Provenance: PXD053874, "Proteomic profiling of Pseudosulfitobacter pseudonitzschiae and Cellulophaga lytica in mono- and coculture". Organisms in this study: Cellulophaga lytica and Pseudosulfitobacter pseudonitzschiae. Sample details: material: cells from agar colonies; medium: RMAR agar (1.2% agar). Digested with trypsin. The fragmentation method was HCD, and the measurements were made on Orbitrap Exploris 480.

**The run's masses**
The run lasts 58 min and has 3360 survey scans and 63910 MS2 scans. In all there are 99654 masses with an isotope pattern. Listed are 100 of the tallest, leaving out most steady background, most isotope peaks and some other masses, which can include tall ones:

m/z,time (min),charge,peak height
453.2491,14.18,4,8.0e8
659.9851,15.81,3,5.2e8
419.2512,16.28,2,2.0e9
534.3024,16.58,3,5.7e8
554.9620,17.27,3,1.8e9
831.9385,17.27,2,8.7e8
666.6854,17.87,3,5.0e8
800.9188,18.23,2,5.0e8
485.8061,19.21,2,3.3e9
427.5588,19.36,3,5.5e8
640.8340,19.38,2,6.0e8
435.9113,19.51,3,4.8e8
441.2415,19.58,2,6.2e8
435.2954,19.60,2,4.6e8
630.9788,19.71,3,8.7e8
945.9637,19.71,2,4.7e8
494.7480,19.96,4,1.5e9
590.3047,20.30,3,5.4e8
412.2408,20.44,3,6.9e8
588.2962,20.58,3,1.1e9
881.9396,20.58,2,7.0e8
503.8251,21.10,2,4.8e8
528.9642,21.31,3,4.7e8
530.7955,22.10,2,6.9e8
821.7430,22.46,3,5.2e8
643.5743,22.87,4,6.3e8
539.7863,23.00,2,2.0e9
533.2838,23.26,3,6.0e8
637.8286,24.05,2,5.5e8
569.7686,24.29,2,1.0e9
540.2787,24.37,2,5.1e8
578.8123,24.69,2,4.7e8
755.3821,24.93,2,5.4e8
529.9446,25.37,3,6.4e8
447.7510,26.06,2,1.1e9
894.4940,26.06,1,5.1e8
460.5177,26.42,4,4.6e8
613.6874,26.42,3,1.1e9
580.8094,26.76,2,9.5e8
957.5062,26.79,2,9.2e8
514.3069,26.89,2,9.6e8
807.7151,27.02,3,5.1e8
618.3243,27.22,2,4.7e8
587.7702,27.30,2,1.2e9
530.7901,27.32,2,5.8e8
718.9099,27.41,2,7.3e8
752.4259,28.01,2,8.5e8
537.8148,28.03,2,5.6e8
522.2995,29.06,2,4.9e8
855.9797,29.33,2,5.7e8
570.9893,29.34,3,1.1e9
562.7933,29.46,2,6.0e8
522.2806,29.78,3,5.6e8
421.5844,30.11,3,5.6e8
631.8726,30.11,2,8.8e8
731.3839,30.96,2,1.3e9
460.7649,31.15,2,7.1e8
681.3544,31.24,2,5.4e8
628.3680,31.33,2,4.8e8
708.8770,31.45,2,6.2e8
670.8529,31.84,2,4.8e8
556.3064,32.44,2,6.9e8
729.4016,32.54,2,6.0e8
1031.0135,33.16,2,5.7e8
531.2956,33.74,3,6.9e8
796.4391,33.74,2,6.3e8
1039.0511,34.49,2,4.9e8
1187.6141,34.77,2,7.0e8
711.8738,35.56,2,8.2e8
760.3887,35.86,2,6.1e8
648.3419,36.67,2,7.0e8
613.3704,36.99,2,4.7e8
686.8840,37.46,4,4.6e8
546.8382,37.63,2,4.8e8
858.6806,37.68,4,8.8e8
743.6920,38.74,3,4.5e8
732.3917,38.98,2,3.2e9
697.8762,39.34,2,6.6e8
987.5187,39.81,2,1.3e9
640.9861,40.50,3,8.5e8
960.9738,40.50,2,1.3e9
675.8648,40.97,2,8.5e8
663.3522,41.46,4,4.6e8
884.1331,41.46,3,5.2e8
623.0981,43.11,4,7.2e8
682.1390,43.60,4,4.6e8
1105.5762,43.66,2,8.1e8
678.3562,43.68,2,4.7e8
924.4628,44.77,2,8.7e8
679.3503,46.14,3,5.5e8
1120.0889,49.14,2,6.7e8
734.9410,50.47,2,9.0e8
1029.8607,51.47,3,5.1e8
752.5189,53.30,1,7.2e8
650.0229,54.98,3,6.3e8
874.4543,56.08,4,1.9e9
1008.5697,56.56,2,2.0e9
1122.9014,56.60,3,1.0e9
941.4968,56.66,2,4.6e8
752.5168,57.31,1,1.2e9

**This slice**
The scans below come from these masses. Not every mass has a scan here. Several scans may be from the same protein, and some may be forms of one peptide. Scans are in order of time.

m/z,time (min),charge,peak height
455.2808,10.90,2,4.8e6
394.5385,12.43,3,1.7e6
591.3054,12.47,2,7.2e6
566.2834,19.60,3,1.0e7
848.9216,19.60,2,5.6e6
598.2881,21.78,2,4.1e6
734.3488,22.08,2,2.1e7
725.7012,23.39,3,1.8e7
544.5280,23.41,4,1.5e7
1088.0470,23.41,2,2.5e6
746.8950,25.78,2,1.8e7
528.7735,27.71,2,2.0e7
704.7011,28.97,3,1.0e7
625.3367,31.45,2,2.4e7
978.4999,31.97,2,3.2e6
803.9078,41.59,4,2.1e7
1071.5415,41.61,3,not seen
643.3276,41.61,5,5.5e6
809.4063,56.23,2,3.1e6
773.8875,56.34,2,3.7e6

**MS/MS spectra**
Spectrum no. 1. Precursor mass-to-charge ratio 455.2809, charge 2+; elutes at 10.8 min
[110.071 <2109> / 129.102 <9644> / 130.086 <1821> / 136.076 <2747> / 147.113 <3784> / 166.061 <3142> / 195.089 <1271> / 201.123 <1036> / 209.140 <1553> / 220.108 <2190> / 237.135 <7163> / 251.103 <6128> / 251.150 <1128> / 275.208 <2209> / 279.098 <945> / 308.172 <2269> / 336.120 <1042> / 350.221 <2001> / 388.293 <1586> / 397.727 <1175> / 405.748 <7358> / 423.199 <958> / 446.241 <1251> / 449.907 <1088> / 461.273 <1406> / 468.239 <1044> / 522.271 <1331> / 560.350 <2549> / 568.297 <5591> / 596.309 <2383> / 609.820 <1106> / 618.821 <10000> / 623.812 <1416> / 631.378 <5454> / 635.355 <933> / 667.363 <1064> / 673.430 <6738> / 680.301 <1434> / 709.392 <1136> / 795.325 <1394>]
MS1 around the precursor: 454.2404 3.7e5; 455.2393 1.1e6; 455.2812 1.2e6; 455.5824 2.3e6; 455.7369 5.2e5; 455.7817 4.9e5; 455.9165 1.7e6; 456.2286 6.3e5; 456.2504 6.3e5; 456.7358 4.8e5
Peak assignments:
y1 +K: 147.113
y2 +K: 275.208
y3 +L: 388.293
y5 +GD: 560.350
y6 +L: 673.430
y7++ +H: 405.748
b2 +VH: 237.135
b3 +L: 350.221
b5 +GD: 522.271
b6 +L: 635.355
y1-H2O: 129.102
y1-NH3: 130.086
a2: 209.140
internal HLG: 308.172
internal HLGD: 423.199
imm. H: 110.071
Assignment: VHLGDLKK, probability 99%

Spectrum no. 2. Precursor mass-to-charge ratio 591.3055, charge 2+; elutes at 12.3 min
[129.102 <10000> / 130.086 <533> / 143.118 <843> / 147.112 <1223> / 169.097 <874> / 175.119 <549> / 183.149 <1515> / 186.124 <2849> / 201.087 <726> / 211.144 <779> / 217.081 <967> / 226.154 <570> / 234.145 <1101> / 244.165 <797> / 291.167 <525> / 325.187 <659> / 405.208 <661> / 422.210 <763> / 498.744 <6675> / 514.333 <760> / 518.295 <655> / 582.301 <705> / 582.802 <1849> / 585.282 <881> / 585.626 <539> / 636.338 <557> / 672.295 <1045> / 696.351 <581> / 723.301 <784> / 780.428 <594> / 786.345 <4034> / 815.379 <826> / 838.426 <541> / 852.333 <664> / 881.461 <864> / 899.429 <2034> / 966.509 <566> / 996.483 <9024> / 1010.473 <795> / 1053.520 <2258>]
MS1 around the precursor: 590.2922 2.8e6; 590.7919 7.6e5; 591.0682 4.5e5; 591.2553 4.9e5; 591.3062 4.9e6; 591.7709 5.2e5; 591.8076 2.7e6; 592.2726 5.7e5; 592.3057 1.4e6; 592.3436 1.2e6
Peak assignments:
y1 +K: 147.112
y2 +S: 234.145
y4 +GM: 422.210
y6 +SY: 672.295
y7 +N: 786.345
y8 +L: 899.429
y9 +P: 996.483
y9++: 498.744
b2 +GK: 186.124
y1-H2O: 129.102
y1-NH3: 130.086
b2-NH3: 169.097
precursor-H2O++: 582.301
internal PL-CO: 183.149
internal PL: 211.144
internal KP: 226.154
internal PLN: 325.187
Assignment: GKPLNSYGMSK, probability 99%
Looks chimeric with: KGDTYVLNGSK, 2+, precursor 591.31. Ions: y3 291.167, y4 405.208, y5 518.295, y7 780.428, y10 1053.520

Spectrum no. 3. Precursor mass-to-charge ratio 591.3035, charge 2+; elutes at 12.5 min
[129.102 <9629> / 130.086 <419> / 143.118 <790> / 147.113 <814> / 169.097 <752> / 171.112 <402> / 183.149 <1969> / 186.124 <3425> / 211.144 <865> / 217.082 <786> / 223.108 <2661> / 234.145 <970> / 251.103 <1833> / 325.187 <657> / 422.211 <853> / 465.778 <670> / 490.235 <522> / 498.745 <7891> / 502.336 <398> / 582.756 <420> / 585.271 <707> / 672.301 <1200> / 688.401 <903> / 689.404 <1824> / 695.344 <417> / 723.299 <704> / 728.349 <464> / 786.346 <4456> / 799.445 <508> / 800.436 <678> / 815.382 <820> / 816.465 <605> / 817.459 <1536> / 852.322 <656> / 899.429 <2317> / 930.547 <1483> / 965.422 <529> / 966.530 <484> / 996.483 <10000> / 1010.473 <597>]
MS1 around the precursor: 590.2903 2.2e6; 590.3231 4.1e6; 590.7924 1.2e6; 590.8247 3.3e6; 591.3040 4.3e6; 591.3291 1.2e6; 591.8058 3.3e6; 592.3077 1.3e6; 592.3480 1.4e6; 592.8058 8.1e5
Same precursor as scan 2 and at about the same time. The peaks in common include scan 2's y1, y2, y4, y6, y7, y8, y9 and y9++.
Peak assignments:
y1 +K: 147.113
y2 +S: 234.145
y4 +GM: 422.211
y5 +Y: 585.271
y6 +S: 672.301
y7 +N: 786.346
y8 +L: 899.429
y9 +P: 996.483
y9++: 498.745
b2 +GK: 186.124
y1-H2O: 129.102
y1-NH3: 130.086
y9-NH3++: 490.235
b2-NH3: 169.097
internal PL-CO: 183.149
internal PL: 211.144
internal SY-CO: 223.108
internal SY: 251.103
internal PLN: 325.187
Assignment: GKPLNSYGMSK, probability 99%

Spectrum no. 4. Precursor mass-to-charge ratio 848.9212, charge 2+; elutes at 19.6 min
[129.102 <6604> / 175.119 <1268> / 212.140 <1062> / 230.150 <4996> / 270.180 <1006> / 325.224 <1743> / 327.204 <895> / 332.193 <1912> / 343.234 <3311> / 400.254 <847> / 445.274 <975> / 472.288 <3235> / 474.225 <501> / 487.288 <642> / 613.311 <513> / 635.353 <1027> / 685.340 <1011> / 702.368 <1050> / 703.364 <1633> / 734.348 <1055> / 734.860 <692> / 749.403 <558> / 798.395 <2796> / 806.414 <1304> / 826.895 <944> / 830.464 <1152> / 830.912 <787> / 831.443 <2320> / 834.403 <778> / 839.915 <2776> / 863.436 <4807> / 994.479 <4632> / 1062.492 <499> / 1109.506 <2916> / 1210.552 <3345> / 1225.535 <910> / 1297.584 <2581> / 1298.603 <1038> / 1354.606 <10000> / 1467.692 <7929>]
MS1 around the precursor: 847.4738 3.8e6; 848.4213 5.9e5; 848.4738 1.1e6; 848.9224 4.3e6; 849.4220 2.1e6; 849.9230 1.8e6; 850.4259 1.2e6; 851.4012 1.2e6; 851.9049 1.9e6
Peak assignments:
y1 +R: 175.119
y4 +PTV: 472.288
y5 +Y: 635.353
y7 +GN: 806.414
y8 +G: 863.436
y9 +M: 994.479
y10 +D: 1109.506
y11 +T: 1210.552
y12 +S: 1297.584
y13 +G: 1354.606
y14 +L: 1467.692
y14++: 734.348
y15++ +K: 798.395
b2 +TK: 230.150
b3 +L: 343.234
b4 +G: 400.254
b5 +S: 487.288
b7 +TD: 703.364
b8 +M: 834.403
b11 +GGN: 1062.492
b2-H2O: 212.140
b3-H2O: 325.224
precursor-H2O++: 839.915
Assignment: TKLGSTDMGGNYPTVR, probability 99%

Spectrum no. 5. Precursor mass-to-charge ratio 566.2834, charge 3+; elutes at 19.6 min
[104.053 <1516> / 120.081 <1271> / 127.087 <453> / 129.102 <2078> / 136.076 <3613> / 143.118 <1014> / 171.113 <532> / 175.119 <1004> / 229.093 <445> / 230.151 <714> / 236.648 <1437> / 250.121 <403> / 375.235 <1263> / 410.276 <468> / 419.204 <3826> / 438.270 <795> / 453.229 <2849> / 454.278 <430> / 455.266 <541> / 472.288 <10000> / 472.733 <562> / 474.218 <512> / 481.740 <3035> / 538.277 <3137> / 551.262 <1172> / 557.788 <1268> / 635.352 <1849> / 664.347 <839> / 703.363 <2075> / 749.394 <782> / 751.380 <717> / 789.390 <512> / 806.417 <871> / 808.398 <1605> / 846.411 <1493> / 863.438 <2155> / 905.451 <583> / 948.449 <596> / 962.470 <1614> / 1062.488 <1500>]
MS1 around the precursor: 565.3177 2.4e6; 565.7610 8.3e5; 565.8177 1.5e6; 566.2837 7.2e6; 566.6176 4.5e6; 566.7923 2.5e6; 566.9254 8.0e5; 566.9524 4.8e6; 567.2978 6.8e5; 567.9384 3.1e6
The same neutral mass as scan 4, in a different charge state and at about the same time. Shared peaks include scan 4's b2, b7, b11, y1, y4, y5, y7 and y8.
Peak assignments:
y1 +R: 175.119
y3 +TV: 375.235
y4 +P: 472.288
y4++: 236.648
y5 +Y: 635.352
y6 +N: 749.394
y7 +G: 806.417
y8 +G: 863.438
b2 +TK: 230.151
b7: 703.363
b10 +MGG: 948.449
b11 +N: 1062.488
y4-H2O: 454.278
y4-NH3: 455.266
y7-NH3: 789.390
y8-NH3: 846.411
internal LG-CO: 143.118
internal LG: 171.113
internal GGN: 229.093
imm. M: 104.053
imm. Y: 136.076
Assignment: TKLGSTDMGGNYPTVR, probability 98%

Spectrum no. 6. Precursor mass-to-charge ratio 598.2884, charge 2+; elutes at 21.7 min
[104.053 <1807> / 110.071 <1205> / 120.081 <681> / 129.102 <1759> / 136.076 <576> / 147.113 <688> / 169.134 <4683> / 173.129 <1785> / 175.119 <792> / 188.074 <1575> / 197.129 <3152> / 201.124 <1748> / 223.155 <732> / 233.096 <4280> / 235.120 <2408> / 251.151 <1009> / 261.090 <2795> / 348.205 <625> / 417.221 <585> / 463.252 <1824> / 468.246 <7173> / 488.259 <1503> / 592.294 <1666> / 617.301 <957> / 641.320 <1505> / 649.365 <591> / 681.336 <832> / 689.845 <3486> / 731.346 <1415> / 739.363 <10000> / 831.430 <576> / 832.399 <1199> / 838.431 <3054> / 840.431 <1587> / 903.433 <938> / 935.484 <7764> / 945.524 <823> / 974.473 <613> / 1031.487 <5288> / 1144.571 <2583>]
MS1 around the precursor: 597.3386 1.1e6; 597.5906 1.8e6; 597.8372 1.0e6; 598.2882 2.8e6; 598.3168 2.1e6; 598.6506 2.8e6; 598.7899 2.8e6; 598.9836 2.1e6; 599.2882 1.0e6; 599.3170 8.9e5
Peak assignments:
y1 +K: 147.113
y4 +SQT: 463.252
y5 +E: 592.294
y6 +F: 739.363
y7 +V: 838.431
y8 +P: 935.484
y8++: 468.246
b2 +ME: 261.090
y1-H2O: 129.102
a2: 233.096
internal PV-CO: 169.134
internal PV: 197.129
imm. M: 104.053
imm. F: 120.081
Assignment: MEPVFESQTK, probability 99%

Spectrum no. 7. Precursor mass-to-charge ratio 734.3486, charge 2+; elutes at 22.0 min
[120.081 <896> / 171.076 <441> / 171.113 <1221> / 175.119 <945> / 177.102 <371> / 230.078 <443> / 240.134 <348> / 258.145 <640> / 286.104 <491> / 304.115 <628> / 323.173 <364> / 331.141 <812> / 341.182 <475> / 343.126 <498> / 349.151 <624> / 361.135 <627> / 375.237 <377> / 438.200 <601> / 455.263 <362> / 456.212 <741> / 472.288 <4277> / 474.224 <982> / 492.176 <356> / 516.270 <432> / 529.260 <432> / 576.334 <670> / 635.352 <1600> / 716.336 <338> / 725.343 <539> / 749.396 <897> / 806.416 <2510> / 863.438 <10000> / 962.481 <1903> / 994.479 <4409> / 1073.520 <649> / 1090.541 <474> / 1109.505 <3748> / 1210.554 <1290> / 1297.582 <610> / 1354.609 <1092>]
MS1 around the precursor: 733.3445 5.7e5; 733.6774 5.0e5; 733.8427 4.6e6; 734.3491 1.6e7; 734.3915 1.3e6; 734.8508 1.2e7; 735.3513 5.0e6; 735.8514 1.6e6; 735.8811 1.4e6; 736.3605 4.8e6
Relative to scan 4, this peptide measures about 229.15 Da lighter. Shared peaks include scan 4's y5, y7, y8, y9, y10, y11, y12 and y13. Moved by the same mass: scan 4's b4 to 171.113 (b2 here), b5 to 258.145 (b3 here), b7 to 474.224 (b5 here).
Peak assignments:
y1 +R: 175.119
y3 +TV: 375.237
y4 +P: 472.288
y5 +Y: 635.352
y6 +N: 749.396
y7 +G: 806.416
y8 +G: 863.438
y9 +M: 994.479
y10 +D: 1109.505
y11 +T: 1210.554
y12 +S: 1297.582
y13 +G: 1354.609
b2 +LG: 171.113
b3 +S: 258.145
b5 +TD: 474.224
y4-NH3: 455.263
b3-H2O: 240.134
b4-H2O: 341.182
b5-H2O: 456.212
precursor-H2O++: 725.343
internal STD-H2O: 286.104
internal STD: 304.115
internal GSTD: 361.135
Assignment: LGSTDMGGNYPTVR, probability 99%

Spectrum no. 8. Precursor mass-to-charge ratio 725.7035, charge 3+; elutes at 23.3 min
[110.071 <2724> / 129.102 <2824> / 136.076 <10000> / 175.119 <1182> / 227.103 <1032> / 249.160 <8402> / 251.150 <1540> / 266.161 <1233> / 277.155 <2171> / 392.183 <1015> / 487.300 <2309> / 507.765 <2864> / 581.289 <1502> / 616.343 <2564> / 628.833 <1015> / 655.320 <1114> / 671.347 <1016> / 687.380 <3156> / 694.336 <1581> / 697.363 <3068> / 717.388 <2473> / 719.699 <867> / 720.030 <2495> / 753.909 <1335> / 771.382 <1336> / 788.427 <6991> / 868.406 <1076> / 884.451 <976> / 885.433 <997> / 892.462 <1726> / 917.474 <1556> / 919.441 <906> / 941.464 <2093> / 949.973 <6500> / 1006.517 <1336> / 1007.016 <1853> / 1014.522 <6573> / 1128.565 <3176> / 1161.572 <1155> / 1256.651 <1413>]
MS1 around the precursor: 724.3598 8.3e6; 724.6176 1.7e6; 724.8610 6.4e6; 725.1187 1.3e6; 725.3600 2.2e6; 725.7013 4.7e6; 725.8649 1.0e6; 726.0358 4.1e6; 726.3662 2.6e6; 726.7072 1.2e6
Peak assignments:
y1 +R: 175.119
y4 +ALQ: 487.300
y5 +E: 616.343
y6 +A: 687.380
y7 +T: 788.427
y8 +E: 917.474
y9 +P: 1014.522
y9++: 507.765
y10 +N: 1128.565
y11 +K: 1256.651
y11++: 628.833
y12++ +H: 697.363
y13++ +L: 753.909
y15++ +NY: 892.462
y16++ +D: 949.973
y17++ +L: 1006.517
y17+++: 671.347
b2 +YL: 277.155
b3 +D: 392.183
b7: 919.441
b9 +KN: 1161.572
b9++: 581.289
b11++ +PE: 694.336
y16-NH3++: 941.464
b13-H2O++: 771.382
a2: 249.160
precursor-H2O+++: 719.699
precursor-NH3+++: 720.030
internal PE: 227.103
internal LH: 251.150
internal HK: 266.161
imm. H: 110.071
imm. Y: 136.076
y17++ iso1: 1007.016
Assignment: YLDNYLHKNPETAEALQR, probability 99%

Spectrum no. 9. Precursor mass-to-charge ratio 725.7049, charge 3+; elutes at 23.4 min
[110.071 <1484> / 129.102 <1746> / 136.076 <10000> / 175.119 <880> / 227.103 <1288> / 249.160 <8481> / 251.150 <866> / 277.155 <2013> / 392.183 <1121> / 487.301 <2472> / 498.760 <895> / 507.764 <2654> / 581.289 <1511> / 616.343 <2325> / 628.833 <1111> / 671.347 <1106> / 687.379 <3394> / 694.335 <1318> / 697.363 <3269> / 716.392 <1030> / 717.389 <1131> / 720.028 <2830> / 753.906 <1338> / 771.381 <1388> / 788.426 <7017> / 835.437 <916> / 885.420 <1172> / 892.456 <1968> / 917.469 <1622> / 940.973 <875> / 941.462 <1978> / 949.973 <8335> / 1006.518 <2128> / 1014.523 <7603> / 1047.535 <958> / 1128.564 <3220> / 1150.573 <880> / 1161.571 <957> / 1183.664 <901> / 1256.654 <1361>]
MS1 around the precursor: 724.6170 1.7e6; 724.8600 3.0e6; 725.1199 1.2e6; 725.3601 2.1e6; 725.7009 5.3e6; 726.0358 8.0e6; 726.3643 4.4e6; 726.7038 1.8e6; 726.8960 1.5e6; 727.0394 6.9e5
The same precursor as scan 8 and at about the same time. The peaks in common include that scan's y11, y11++, y12++, y13++, y15++, y16++, y17++ and y17+++.
Peak assignments:
y1 +R: 175.119
y4 +ALQ: 487.301
y5 +E: 616.343
y6 +A: 687.379
y7 +T: 788.426
y8 +E: 917.469
y9 +P: 1014.523
y9++: 507.764
y10 +N: 1128.564
y11 +K: 1256.654
y11++: 628.833
y12++ +H: 697.363
y13++ +L: 753.906
y14++ +Y: 835.437
y15++ +N: 892.456
y16++ +D: 949.973
y17++ +L: 1006.518
y17+++: 671.347
b2 +YL: 277.155
b3 +D: 392.183
b8: 1047.535
b9 +N: 1161.571
b9++: 581.289
b11++ +PE: 694.335
y9-H2O++: 498.760
y16-H2O++: 940.973
y16-NH3++: 941.462
b13-H2O++: 771.381
a2: 249.160
precursor-NH3+++: 720.028
internal PE: 227.103
internal LH: 251.150
imm. H: 110.071
imm. Y: 136.076
Assignment: YLDNYLHKNPETAEALQR, probability 90%

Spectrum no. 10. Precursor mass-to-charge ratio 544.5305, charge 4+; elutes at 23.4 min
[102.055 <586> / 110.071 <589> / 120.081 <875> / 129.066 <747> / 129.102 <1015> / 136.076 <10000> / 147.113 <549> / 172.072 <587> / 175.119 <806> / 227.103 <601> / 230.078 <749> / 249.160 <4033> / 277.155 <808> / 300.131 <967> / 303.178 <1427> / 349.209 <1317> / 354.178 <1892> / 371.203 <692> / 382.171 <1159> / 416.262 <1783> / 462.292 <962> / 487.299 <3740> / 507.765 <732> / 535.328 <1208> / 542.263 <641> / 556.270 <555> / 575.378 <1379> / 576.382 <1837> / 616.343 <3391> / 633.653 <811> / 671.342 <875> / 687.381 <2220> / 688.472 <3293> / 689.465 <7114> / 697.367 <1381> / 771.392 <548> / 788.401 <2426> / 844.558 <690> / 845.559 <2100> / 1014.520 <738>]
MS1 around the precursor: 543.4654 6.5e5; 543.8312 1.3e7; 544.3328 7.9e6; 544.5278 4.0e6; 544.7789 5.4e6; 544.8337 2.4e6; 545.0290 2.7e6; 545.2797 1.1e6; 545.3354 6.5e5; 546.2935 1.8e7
Same neutral mass as scan 9, at another charge and at about the same time. Shared peaks include scan 9's y1, y4, y5, y6, y9, y9++, y12++ and y17+++.
Peak assignments:
y1 +R: 175.119
y2 +Q: 303.178
y3 +L: 416.262
y4 +A: 487.299
y5 +E: 616.343
y6 +A: 687.381
y9 +PET: 1014.520
y9++: 507.765
y12++ +HKN: 697.367
y16+++: 633.653
y17+++ +L: 671.342
b2 +YL: 277.155
y10-NH3++: 556.270
a2: 249.160
internal PE: 227.103
internal DN: 230.078
imm. E: 102.055
imm. H: 110.071
imm. Y: 136.076
Assignment: YLDNYLHKNPETAEALQR, probability 90%
Looks chimeric with: AGNGVIIITTK, 2+, precursor 543.83. Ions: b2 129.066, y1 147.113, b4 300.131, y3 349.209, y4 462.292, y5 575.378, y8 844.558

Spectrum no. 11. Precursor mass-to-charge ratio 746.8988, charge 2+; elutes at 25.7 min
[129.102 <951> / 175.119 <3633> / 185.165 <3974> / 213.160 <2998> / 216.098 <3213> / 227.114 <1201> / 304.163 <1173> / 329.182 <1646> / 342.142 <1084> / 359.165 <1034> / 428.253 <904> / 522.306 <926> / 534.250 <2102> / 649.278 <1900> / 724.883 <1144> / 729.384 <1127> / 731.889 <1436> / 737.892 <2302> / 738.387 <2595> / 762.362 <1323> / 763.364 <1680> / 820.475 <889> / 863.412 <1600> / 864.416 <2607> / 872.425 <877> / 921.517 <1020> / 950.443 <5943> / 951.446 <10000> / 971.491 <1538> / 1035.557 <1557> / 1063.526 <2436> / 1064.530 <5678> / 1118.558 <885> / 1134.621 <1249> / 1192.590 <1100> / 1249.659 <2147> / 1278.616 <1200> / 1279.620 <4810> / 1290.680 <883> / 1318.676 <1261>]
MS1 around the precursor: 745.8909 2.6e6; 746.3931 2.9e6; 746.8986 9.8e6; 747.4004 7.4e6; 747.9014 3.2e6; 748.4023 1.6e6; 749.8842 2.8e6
Peak assignments:
y1 +R: 175.119
y4 +FSL: 522.306
y7 +QAV: 820.475
y8 +T: 921.517
y9 +N: 1035.557
y10 +V: 1134.621
y11 +D: 1249.659
b3 +SRD: 359.165
b8: 872.425
b9 +V: 971.491
b10 +F: 1118.558
b12 +SL: 1318.676
b2-NH3: 227.114
b3-NH3: 342.142
a12: 1290.680
precursor-H2O++: 737.892
precursor-NH3++: 738.387
Assignment: SRDVNTQAVFSLR, probability 99%
Looks chimeric with: VLSQLSTIDTEER, 2+, precursor 745.89. Ions: b2 213.160, y2 304.163, b4 428.253, y4 534.250, y5 649.278, y6 762.362, y7 863.412, y8 950.443, y9 1063.526, y11 1278.616

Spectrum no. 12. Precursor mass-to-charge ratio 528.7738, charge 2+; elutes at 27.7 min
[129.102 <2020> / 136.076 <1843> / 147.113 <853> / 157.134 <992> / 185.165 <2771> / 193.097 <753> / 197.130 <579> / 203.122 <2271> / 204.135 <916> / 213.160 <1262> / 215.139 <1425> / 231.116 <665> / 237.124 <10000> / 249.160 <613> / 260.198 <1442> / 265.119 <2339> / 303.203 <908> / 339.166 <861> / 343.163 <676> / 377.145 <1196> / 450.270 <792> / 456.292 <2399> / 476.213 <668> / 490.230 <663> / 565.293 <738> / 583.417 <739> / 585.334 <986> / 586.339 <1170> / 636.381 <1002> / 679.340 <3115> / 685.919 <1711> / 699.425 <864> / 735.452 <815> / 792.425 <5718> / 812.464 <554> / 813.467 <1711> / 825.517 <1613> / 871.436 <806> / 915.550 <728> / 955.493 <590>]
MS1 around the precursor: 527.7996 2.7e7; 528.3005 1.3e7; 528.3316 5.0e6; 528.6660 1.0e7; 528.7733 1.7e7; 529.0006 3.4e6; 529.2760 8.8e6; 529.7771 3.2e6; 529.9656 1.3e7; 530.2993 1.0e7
Peak assignments:
y1 +K: 147.113
y2 +G: 204.135
y3 +V: 303.203
y4 +F: 450.270
y5 +D: 565.293
y6 +N: 679.340
y7 +I: 792.425
y8 +Y: 955.493
b2 +TY: 265.119
y1-H2O: 129.102
a2: 237.124
internal IND: 343.163
internal NDF: 377.145
internal NDFV: 476.213
internal INDF: 490.230
imm. Y: 136.076
Assignment: TYINDFVGK, probability 99%

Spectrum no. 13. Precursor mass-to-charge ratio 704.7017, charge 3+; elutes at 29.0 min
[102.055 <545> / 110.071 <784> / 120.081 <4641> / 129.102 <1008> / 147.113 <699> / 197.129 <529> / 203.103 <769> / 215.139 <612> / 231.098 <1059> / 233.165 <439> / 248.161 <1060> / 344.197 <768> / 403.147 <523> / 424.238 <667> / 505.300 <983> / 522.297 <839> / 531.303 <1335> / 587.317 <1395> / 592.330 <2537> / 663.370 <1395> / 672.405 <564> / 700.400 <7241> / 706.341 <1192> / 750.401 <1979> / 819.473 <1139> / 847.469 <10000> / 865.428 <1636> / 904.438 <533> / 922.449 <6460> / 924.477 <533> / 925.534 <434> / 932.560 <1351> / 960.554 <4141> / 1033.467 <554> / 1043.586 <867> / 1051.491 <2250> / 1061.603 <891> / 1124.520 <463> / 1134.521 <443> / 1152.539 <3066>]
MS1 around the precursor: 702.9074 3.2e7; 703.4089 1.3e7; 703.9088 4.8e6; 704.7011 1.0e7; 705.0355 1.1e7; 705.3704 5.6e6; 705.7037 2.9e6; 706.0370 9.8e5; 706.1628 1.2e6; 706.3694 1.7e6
Peak assignments:
y1 +K: 147.113
y2 +T: 248.161
y5 +GSI: 505.300
y6 +S: 592.330
y7 +A: 663.370
y8 +S: 750.401
y9 +D: 865.428
y10 +G: 922.449
y11 +E: 1051.491
y12 +T: 1152.539
b5: 587.317
b6 +L: 700.400
b7 +F: 847.469
b7++: 424.238
b8 +I: 960.554
b9 +T: 1061.603
b9++: 531.303
y1-H2O: 129.102
y10-H2O: 904.438
y12-H2O: 1134.521
b9-H2O: 1043.586
b9-H2O++: 522.297
a6: 672.405
a7: 819.473
a8: 932.560
internal TL-H2O: 197.129
internal TE-CO: 203.103
internal TL: 215.139
internal TE: 231.098
internal TEGD: 403.147
imm. E: 102.055
imm. F: 120.081
Assignment: RLESTLFITEGDSASGSITK, probability 99%

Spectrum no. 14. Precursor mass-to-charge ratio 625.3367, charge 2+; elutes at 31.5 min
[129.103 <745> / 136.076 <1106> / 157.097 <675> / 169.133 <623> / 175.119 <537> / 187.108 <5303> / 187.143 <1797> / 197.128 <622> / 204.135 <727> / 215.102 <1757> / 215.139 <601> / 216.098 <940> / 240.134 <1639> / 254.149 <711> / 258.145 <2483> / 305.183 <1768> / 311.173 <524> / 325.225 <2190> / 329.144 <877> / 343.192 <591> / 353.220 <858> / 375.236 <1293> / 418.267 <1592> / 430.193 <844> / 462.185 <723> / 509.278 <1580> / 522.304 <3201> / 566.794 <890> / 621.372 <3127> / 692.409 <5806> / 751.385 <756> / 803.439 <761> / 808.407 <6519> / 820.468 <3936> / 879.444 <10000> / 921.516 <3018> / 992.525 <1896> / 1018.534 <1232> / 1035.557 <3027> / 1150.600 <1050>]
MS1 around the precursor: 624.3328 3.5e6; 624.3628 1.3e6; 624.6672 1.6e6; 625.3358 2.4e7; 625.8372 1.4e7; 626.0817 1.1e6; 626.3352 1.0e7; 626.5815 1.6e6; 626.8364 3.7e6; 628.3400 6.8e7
Against scan 11, this peptide measures about 243.12 Da lighter. The peaks in common include scan 11's y1, y4, y7, y8 and y9.
Peak assignments:
y1 +R: 175.119
y3 +SL: 375.236
y4 +F: 522.304
y5 +V: 621.372
y6 +A: 692.409
y7 +Q: 820.468
y8 +T: 921.516
y9 +N: 1035.557
b2 +DV: 215.102
b3 +N: 329.144
b4 +T: 430.193
y7-NH3: 803.439
y9-NH3: 1018.534
y9-H2O++: 509.278
a2: 187.108
internal NT: 216.098
Assignment: DVNTQAVFSLR, probability 90%

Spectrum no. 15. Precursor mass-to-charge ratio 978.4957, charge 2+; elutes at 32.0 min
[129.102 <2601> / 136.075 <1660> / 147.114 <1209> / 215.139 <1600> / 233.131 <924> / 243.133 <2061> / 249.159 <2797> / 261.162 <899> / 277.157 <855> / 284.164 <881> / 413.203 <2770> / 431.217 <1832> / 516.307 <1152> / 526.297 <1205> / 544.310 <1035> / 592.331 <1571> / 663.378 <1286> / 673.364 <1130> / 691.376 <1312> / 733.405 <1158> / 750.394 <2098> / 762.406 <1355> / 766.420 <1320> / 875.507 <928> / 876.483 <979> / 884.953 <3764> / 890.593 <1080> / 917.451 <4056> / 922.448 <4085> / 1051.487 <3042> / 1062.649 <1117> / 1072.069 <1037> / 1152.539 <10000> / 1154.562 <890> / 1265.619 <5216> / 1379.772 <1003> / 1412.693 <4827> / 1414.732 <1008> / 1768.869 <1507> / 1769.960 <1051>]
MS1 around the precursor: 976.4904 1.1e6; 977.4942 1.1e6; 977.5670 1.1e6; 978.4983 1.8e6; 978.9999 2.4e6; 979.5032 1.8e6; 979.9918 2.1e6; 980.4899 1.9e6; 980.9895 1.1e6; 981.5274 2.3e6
Compared with scan 13, this peptide measures about 156.11 Da lighter. The peaks in common include that scan's y1, y6, y7, y8, y10, y11 and y12. Moved by the same mass: that scan's b5 to 431.217 (b4 here), b7 to 691.376 (b6 here).
Peak assignments:
y1 +K: 147.114
y6: 592.331
y7 +A: 663.378
y8 +S: 750.394
y10 +GD: 922.448
y11 +E: 1051.487
y12 +T: 1152.539
y13 +I: 1265.619
y14 +F: 1412.693
b2 +LE: 243.133
b4 +ST: 431.217
b6 +LF: 691.376
y1-H2O: 129.102
b4-H2O: 413.203
b5-H2O: 526.297
b6-H2O: 673.364
a2: 215.139
internal LF: 261.162
Assignment: LESTLFITEGDSASGSITK, probability 99%

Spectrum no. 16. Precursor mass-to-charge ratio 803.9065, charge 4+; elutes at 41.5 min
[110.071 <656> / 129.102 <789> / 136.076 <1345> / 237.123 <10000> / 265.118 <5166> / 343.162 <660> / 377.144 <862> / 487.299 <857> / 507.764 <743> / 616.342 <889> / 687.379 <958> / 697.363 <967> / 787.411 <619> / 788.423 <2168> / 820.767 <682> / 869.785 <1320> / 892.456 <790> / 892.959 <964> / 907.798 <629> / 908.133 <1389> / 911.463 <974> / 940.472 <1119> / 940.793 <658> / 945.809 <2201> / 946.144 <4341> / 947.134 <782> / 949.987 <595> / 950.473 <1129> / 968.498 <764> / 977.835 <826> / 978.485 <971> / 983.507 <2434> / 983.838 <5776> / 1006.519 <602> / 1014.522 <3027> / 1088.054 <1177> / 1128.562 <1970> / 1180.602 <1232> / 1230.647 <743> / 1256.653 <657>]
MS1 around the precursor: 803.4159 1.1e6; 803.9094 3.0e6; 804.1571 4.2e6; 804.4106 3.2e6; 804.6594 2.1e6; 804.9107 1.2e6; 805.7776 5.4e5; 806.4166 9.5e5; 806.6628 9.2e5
Against scan 10, this peptide measures about 1037.50 Da heavier. Recurring here: scan 10's y4, y5, y6, y9, y9++ and y12++.
Peak assignments:
y4: 487.299
y5 +E: 616.342
y6 +A: 687.379
y7 +T: 788.423
y9 +PE: 1014.522
y9++: 507.764
y10 +N: 1128.562
y11 +K: 1256.653
y12++ +H: 697.363
y15++ +NYL: 892.456
y16++ +D: 949.987
y17++ +L: 1006.519
y18++ +Y: 1088.054
y20++ +GK: 1180.602
y20+++: 787.411
y23+++ +DFV: 907.798
y24+++ +N: 945.809
y25+++ +I: 983.507
b2 +TY: 265.118
a2: 237.123
internal IND: 343.162
internal NDF: 377.144
imm. H: 110.071
imm. Y: 136.076
y15++ iso1: 892.959
y23+++ iso1: 908.133
y24+++ iso1: 946.144
y25+++ iso1: 983.838
Assignment: TYINDFVGKYLDNYLHKNPETAEALQR, probability 99%

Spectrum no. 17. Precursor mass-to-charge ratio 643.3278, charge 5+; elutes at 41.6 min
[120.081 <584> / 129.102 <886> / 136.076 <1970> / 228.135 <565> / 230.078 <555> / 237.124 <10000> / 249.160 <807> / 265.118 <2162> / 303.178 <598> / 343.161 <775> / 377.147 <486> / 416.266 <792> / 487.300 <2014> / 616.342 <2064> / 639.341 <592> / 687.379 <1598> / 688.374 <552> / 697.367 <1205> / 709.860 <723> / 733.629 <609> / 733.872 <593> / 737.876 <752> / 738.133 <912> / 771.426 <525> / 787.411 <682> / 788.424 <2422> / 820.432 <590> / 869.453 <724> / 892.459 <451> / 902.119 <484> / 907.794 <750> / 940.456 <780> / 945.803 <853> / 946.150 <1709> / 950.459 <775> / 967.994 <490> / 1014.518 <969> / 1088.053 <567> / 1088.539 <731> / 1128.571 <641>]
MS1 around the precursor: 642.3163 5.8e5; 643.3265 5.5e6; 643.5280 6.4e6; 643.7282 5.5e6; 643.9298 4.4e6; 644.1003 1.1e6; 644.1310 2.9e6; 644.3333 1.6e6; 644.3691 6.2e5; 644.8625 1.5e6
Same neutral mass as scan 16, in a different charge state and at about the same time. Recurring here: scan 16's y9, y10, y12++, y15++, y18++, y20+++, y23+++ and y24+++.
Peak assignments:
y2 +QR: 303.178
y3 +L: 416.266
y4 +A: 487.300
y5 +E: 616.342
y6 +A: 687.379
y7 +T: 788.424
y9 +PE: 1014.518
y10 +N: 1128.571
y12++ +HK: 697.367
y15++ +NYL: 892.459
y18++ +YLD: 1088.053
y20+++ +GK: 787.411
y21+++ +V: 820.432
y22+++ +F: 869.453
y23+++ +D: 907.794
y24+++ +N: 945.803
b2 +TY: 265.118
a2: 237.124
internal IN: 228.135
internal ND: 230.078
internal IND: 343.161
internal NDF: 377.147
imm. F: 120.081
imm. Y: 136.076
Assignment: TYINDFVGKYLDNYLHKNPETAEALQR, probability 99%

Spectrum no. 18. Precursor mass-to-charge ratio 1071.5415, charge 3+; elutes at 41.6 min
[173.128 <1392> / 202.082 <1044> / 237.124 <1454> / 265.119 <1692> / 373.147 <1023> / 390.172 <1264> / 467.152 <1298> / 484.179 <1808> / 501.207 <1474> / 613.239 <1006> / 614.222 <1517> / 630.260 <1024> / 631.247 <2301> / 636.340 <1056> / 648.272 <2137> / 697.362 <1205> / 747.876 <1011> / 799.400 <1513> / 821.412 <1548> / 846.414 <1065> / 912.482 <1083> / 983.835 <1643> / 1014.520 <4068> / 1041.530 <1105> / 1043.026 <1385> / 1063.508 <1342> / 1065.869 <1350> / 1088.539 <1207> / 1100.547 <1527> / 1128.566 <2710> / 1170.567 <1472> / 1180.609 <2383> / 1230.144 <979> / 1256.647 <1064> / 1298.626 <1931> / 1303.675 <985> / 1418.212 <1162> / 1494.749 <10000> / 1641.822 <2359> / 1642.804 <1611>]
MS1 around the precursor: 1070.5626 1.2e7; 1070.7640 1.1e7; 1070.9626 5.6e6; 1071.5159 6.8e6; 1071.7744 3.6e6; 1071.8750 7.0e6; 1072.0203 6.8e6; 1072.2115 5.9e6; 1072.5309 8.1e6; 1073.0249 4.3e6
The same neutral mass as scan 17, at another charge and at about the same time. Shared peaks include scan 17's b2, y9, y10 and y12++.
Peak assignments:
y9: 1014.520
y10 +N: 1128.566
y11 +K: 1256.647
y12++ +H: 697.362
y20++: 1180.609
y21++ +V: 1230.144
y22++ +F: 1303.675
y24++ +ND: 1418.212
b2 +TY: 265.119
b17++: 1043.026
a2: 237.124
precursor-NH3+++: 1065.869
Assignment: TYINDFVGKYLDNYLHKNPETAEALQR, probability 90%
Looks chimeric with: SNNGQFPVQEELYDNFIK, 2+, precursor 1071.51. Ions: b2 202.082, b4 373.147, b5 501.207, y5 636.340, b6 648.272, y6 799.400, y7 912.482, y8 1041.530, y9 1170.567, y10 1298.626, y12 1494.749, y13 1641.822

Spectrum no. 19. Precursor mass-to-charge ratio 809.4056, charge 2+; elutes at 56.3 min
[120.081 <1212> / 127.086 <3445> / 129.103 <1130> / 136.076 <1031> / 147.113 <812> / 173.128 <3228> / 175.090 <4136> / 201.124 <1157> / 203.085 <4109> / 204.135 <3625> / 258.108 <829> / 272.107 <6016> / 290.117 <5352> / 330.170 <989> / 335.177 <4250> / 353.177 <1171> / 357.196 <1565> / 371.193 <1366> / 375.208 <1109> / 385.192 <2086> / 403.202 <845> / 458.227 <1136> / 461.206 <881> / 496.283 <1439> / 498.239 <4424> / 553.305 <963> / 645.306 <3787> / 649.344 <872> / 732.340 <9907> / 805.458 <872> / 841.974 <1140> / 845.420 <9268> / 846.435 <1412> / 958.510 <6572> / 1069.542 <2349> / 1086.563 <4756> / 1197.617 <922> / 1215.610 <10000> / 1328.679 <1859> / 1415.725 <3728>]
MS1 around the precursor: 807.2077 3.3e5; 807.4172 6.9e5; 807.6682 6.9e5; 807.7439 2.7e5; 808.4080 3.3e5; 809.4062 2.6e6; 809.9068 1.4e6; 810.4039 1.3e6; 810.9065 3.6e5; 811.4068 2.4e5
Peak assignments:
y1 +K: 147.113
y2 +G: 204.135
y3 +M: 335.177
y4 +Y: 498.239
y5 +F: 645.306
y6 +S: 732.340
y7 +L: 845.420
y8 +L: 958.510
y9 +Q: 1086.563
y10 +E: 1215.610
y12 +SI: 1415.725
b2 +AM: 203.085
b3 +S: 290.117
b4 +I: 403.202
y1-H2O: 129.103
y9-NH3: 1069.542
b3-H2O: 272.107
b4-H2O: 385.192
a2: 175.090
a4: 375.208
internal SI-CO: 173.128
internal SI: 201.124
internal EQ: 258.108
internal IEQ: 371.193
internal SIEQ: 458.227
internal MSIE: 461.206
imm. F: 120.081
imm. Y: 136.076
Assignment: AMSIEQLLSFYMGK, probability 99%

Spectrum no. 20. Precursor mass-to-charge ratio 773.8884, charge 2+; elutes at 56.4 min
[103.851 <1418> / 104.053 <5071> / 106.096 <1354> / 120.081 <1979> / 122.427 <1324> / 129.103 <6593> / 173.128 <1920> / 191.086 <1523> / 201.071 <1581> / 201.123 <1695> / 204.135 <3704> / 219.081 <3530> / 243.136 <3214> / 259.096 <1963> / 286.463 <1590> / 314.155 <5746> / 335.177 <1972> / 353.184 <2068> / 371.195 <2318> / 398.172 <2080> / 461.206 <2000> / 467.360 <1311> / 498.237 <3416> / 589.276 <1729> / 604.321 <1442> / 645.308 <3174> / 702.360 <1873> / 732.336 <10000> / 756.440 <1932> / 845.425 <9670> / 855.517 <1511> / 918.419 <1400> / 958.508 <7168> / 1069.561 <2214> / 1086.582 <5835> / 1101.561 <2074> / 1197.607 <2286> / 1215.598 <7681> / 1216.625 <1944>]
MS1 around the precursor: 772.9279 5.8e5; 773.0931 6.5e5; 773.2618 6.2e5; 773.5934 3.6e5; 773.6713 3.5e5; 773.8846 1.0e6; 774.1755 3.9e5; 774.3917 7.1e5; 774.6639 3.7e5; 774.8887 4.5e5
Relative to scan 19, the neutral mass is about 71.03 Da lighter. Shared peaks include scan 19's y3, y4, y5, y6, y7, y8, y9 and y10. Moved by the same mass: scan 19's b3 to 219.081 (b2 here).
Peak assignments:
y2 +GK: 204.135
y3 +M: 335.177
y4 +Y: 498.237
y5 +F: 645.308
y6 +S: 732.336
y7 +L: 845.425
y8 +L: 958.508
y9 +Q: 1086.582
y10 +E: 1215.598
b2 +MS: 219.081
b4 +IE: 461.206
b5 +Q: 589.276
b6 +L: 702.360
y1-H2O: 129.103
y10-H2O: 1197.607
b2-H2O: 201.071
b3-H2O: 314.155
a2: 191.086
internal SI-CO: 173.128
internal SI: 201.123
internal IE: 243.136
internal IEQ-H2O: 353.184
internal IEQ: 371.195
internal SFY: 398.172
imm. M: 104.053
imm. F: 120.081
Assignment: MSIEQLLSFYMGK, probability 99%

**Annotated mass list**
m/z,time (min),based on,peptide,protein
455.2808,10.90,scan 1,VHLGDLKK,DNA topoisomerase (ATP-hydrolyzing) (F0RCS0)
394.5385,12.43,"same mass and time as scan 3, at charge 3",GKPLNSYGMSK,DNA topoisomerase (ATP-hydrolyzing) (F0RCS0)
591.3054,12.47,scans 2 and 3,GKPLNSYGMSK,DNA topoisomerase (ATP-hydrolyzing) (F0RCS0)
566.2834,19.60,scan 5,TKLGSTDMGGNYPTVR,DNA topoisomerase (ATP-hydrolyzing) (F0RCS0)
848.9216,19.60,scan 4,TKLGSTDMGGNYPTVR,DNA topoisomerase (ATP-hydrolyzing) (F0RCS0)
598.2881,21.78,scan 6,MEPVFESQTK,DNA topoisomerase (ATP-hydrolyzing) (F0RCS0)
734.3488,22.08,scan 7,LGSTDMGGNYPTVR,DNA topoisomerase (ATP-hydrolyzing) (F0RCS0)
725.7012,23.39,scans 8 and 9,YLDNYLHKNPETAEALQR,DNA topoisomerase (ATP-hydrolyzing) (F0RCS0)
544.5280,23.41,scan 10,YLDNYLHKNPETAEALQR,DNA topoisomerase (ATP-hydrolyzing) (F0RCS0)
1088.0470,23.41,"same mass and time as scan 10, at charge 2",YLDNYLHKNPETAEALQR,DNA topoisomerase (ATP-hydrolyzing) (F0RCS0)
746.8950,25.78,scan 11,SRDVNTQAVFSLR,DNA topoisomerase (ATP-hydrolyzing) (F0RCS0)
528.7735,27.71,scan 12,TYINDFVGK,DNA topoisomerase (ATP-hydrolyzing) (F0RCS0)
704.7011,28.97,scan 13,RLESTLFITEGDSASGSITK,DNA topoisomerase (ATP-hydrolyzing) (F0RCS0)
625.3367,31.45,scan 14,DVNTQAVFSLR,DNA topoisomerase (ATP-hydrolyzing) (F0RCS0)
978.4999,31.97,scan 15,LESTLFITEGDSASGSITK,DNA topoisomerase (ATP-hydrolyzing) (F0RCS0)
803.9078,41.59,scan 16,TYINDFVGKYLDNYLHKNPETAEALQR,DNA topoisomerase (ATP-hydrolyzing) (F0RCS0)
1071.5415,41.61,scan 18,TYINDFVGKYLDNYLHKNPETAEALQR,DNA topoisomerase (ATP-hydrolyzing) (F0RCS0)
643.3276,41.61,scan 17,TYINDFVGKYLDNYLHKNPETAEALQR,DNA topoisomerase (ATP-hydrolyzing) (F0RCS0)
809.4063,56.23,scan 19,AMSIEQLLSFYMGK,DNA topoisomerase (ATP-hydrolyzing) (F0RCS0)
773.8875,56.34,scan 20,MSIEQLLSFYMGK,DNA topoisomerase (ATP-hydrolyzing) (F0RCS0)

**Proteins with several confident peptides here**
- Scans 1, 2, 3, 4, 5, 6, 7, 8, 9, 10, 11, 12, 13, 14, 15, 16, 17, 18, 19 and 20: 14 peptides of DNA topoisomerase (ATP-hydrolyzing) (Celly_2985, F0RCS0). These scans cover residues 305-357, 395-402, 405-448 and 582-595 of its 618 residues.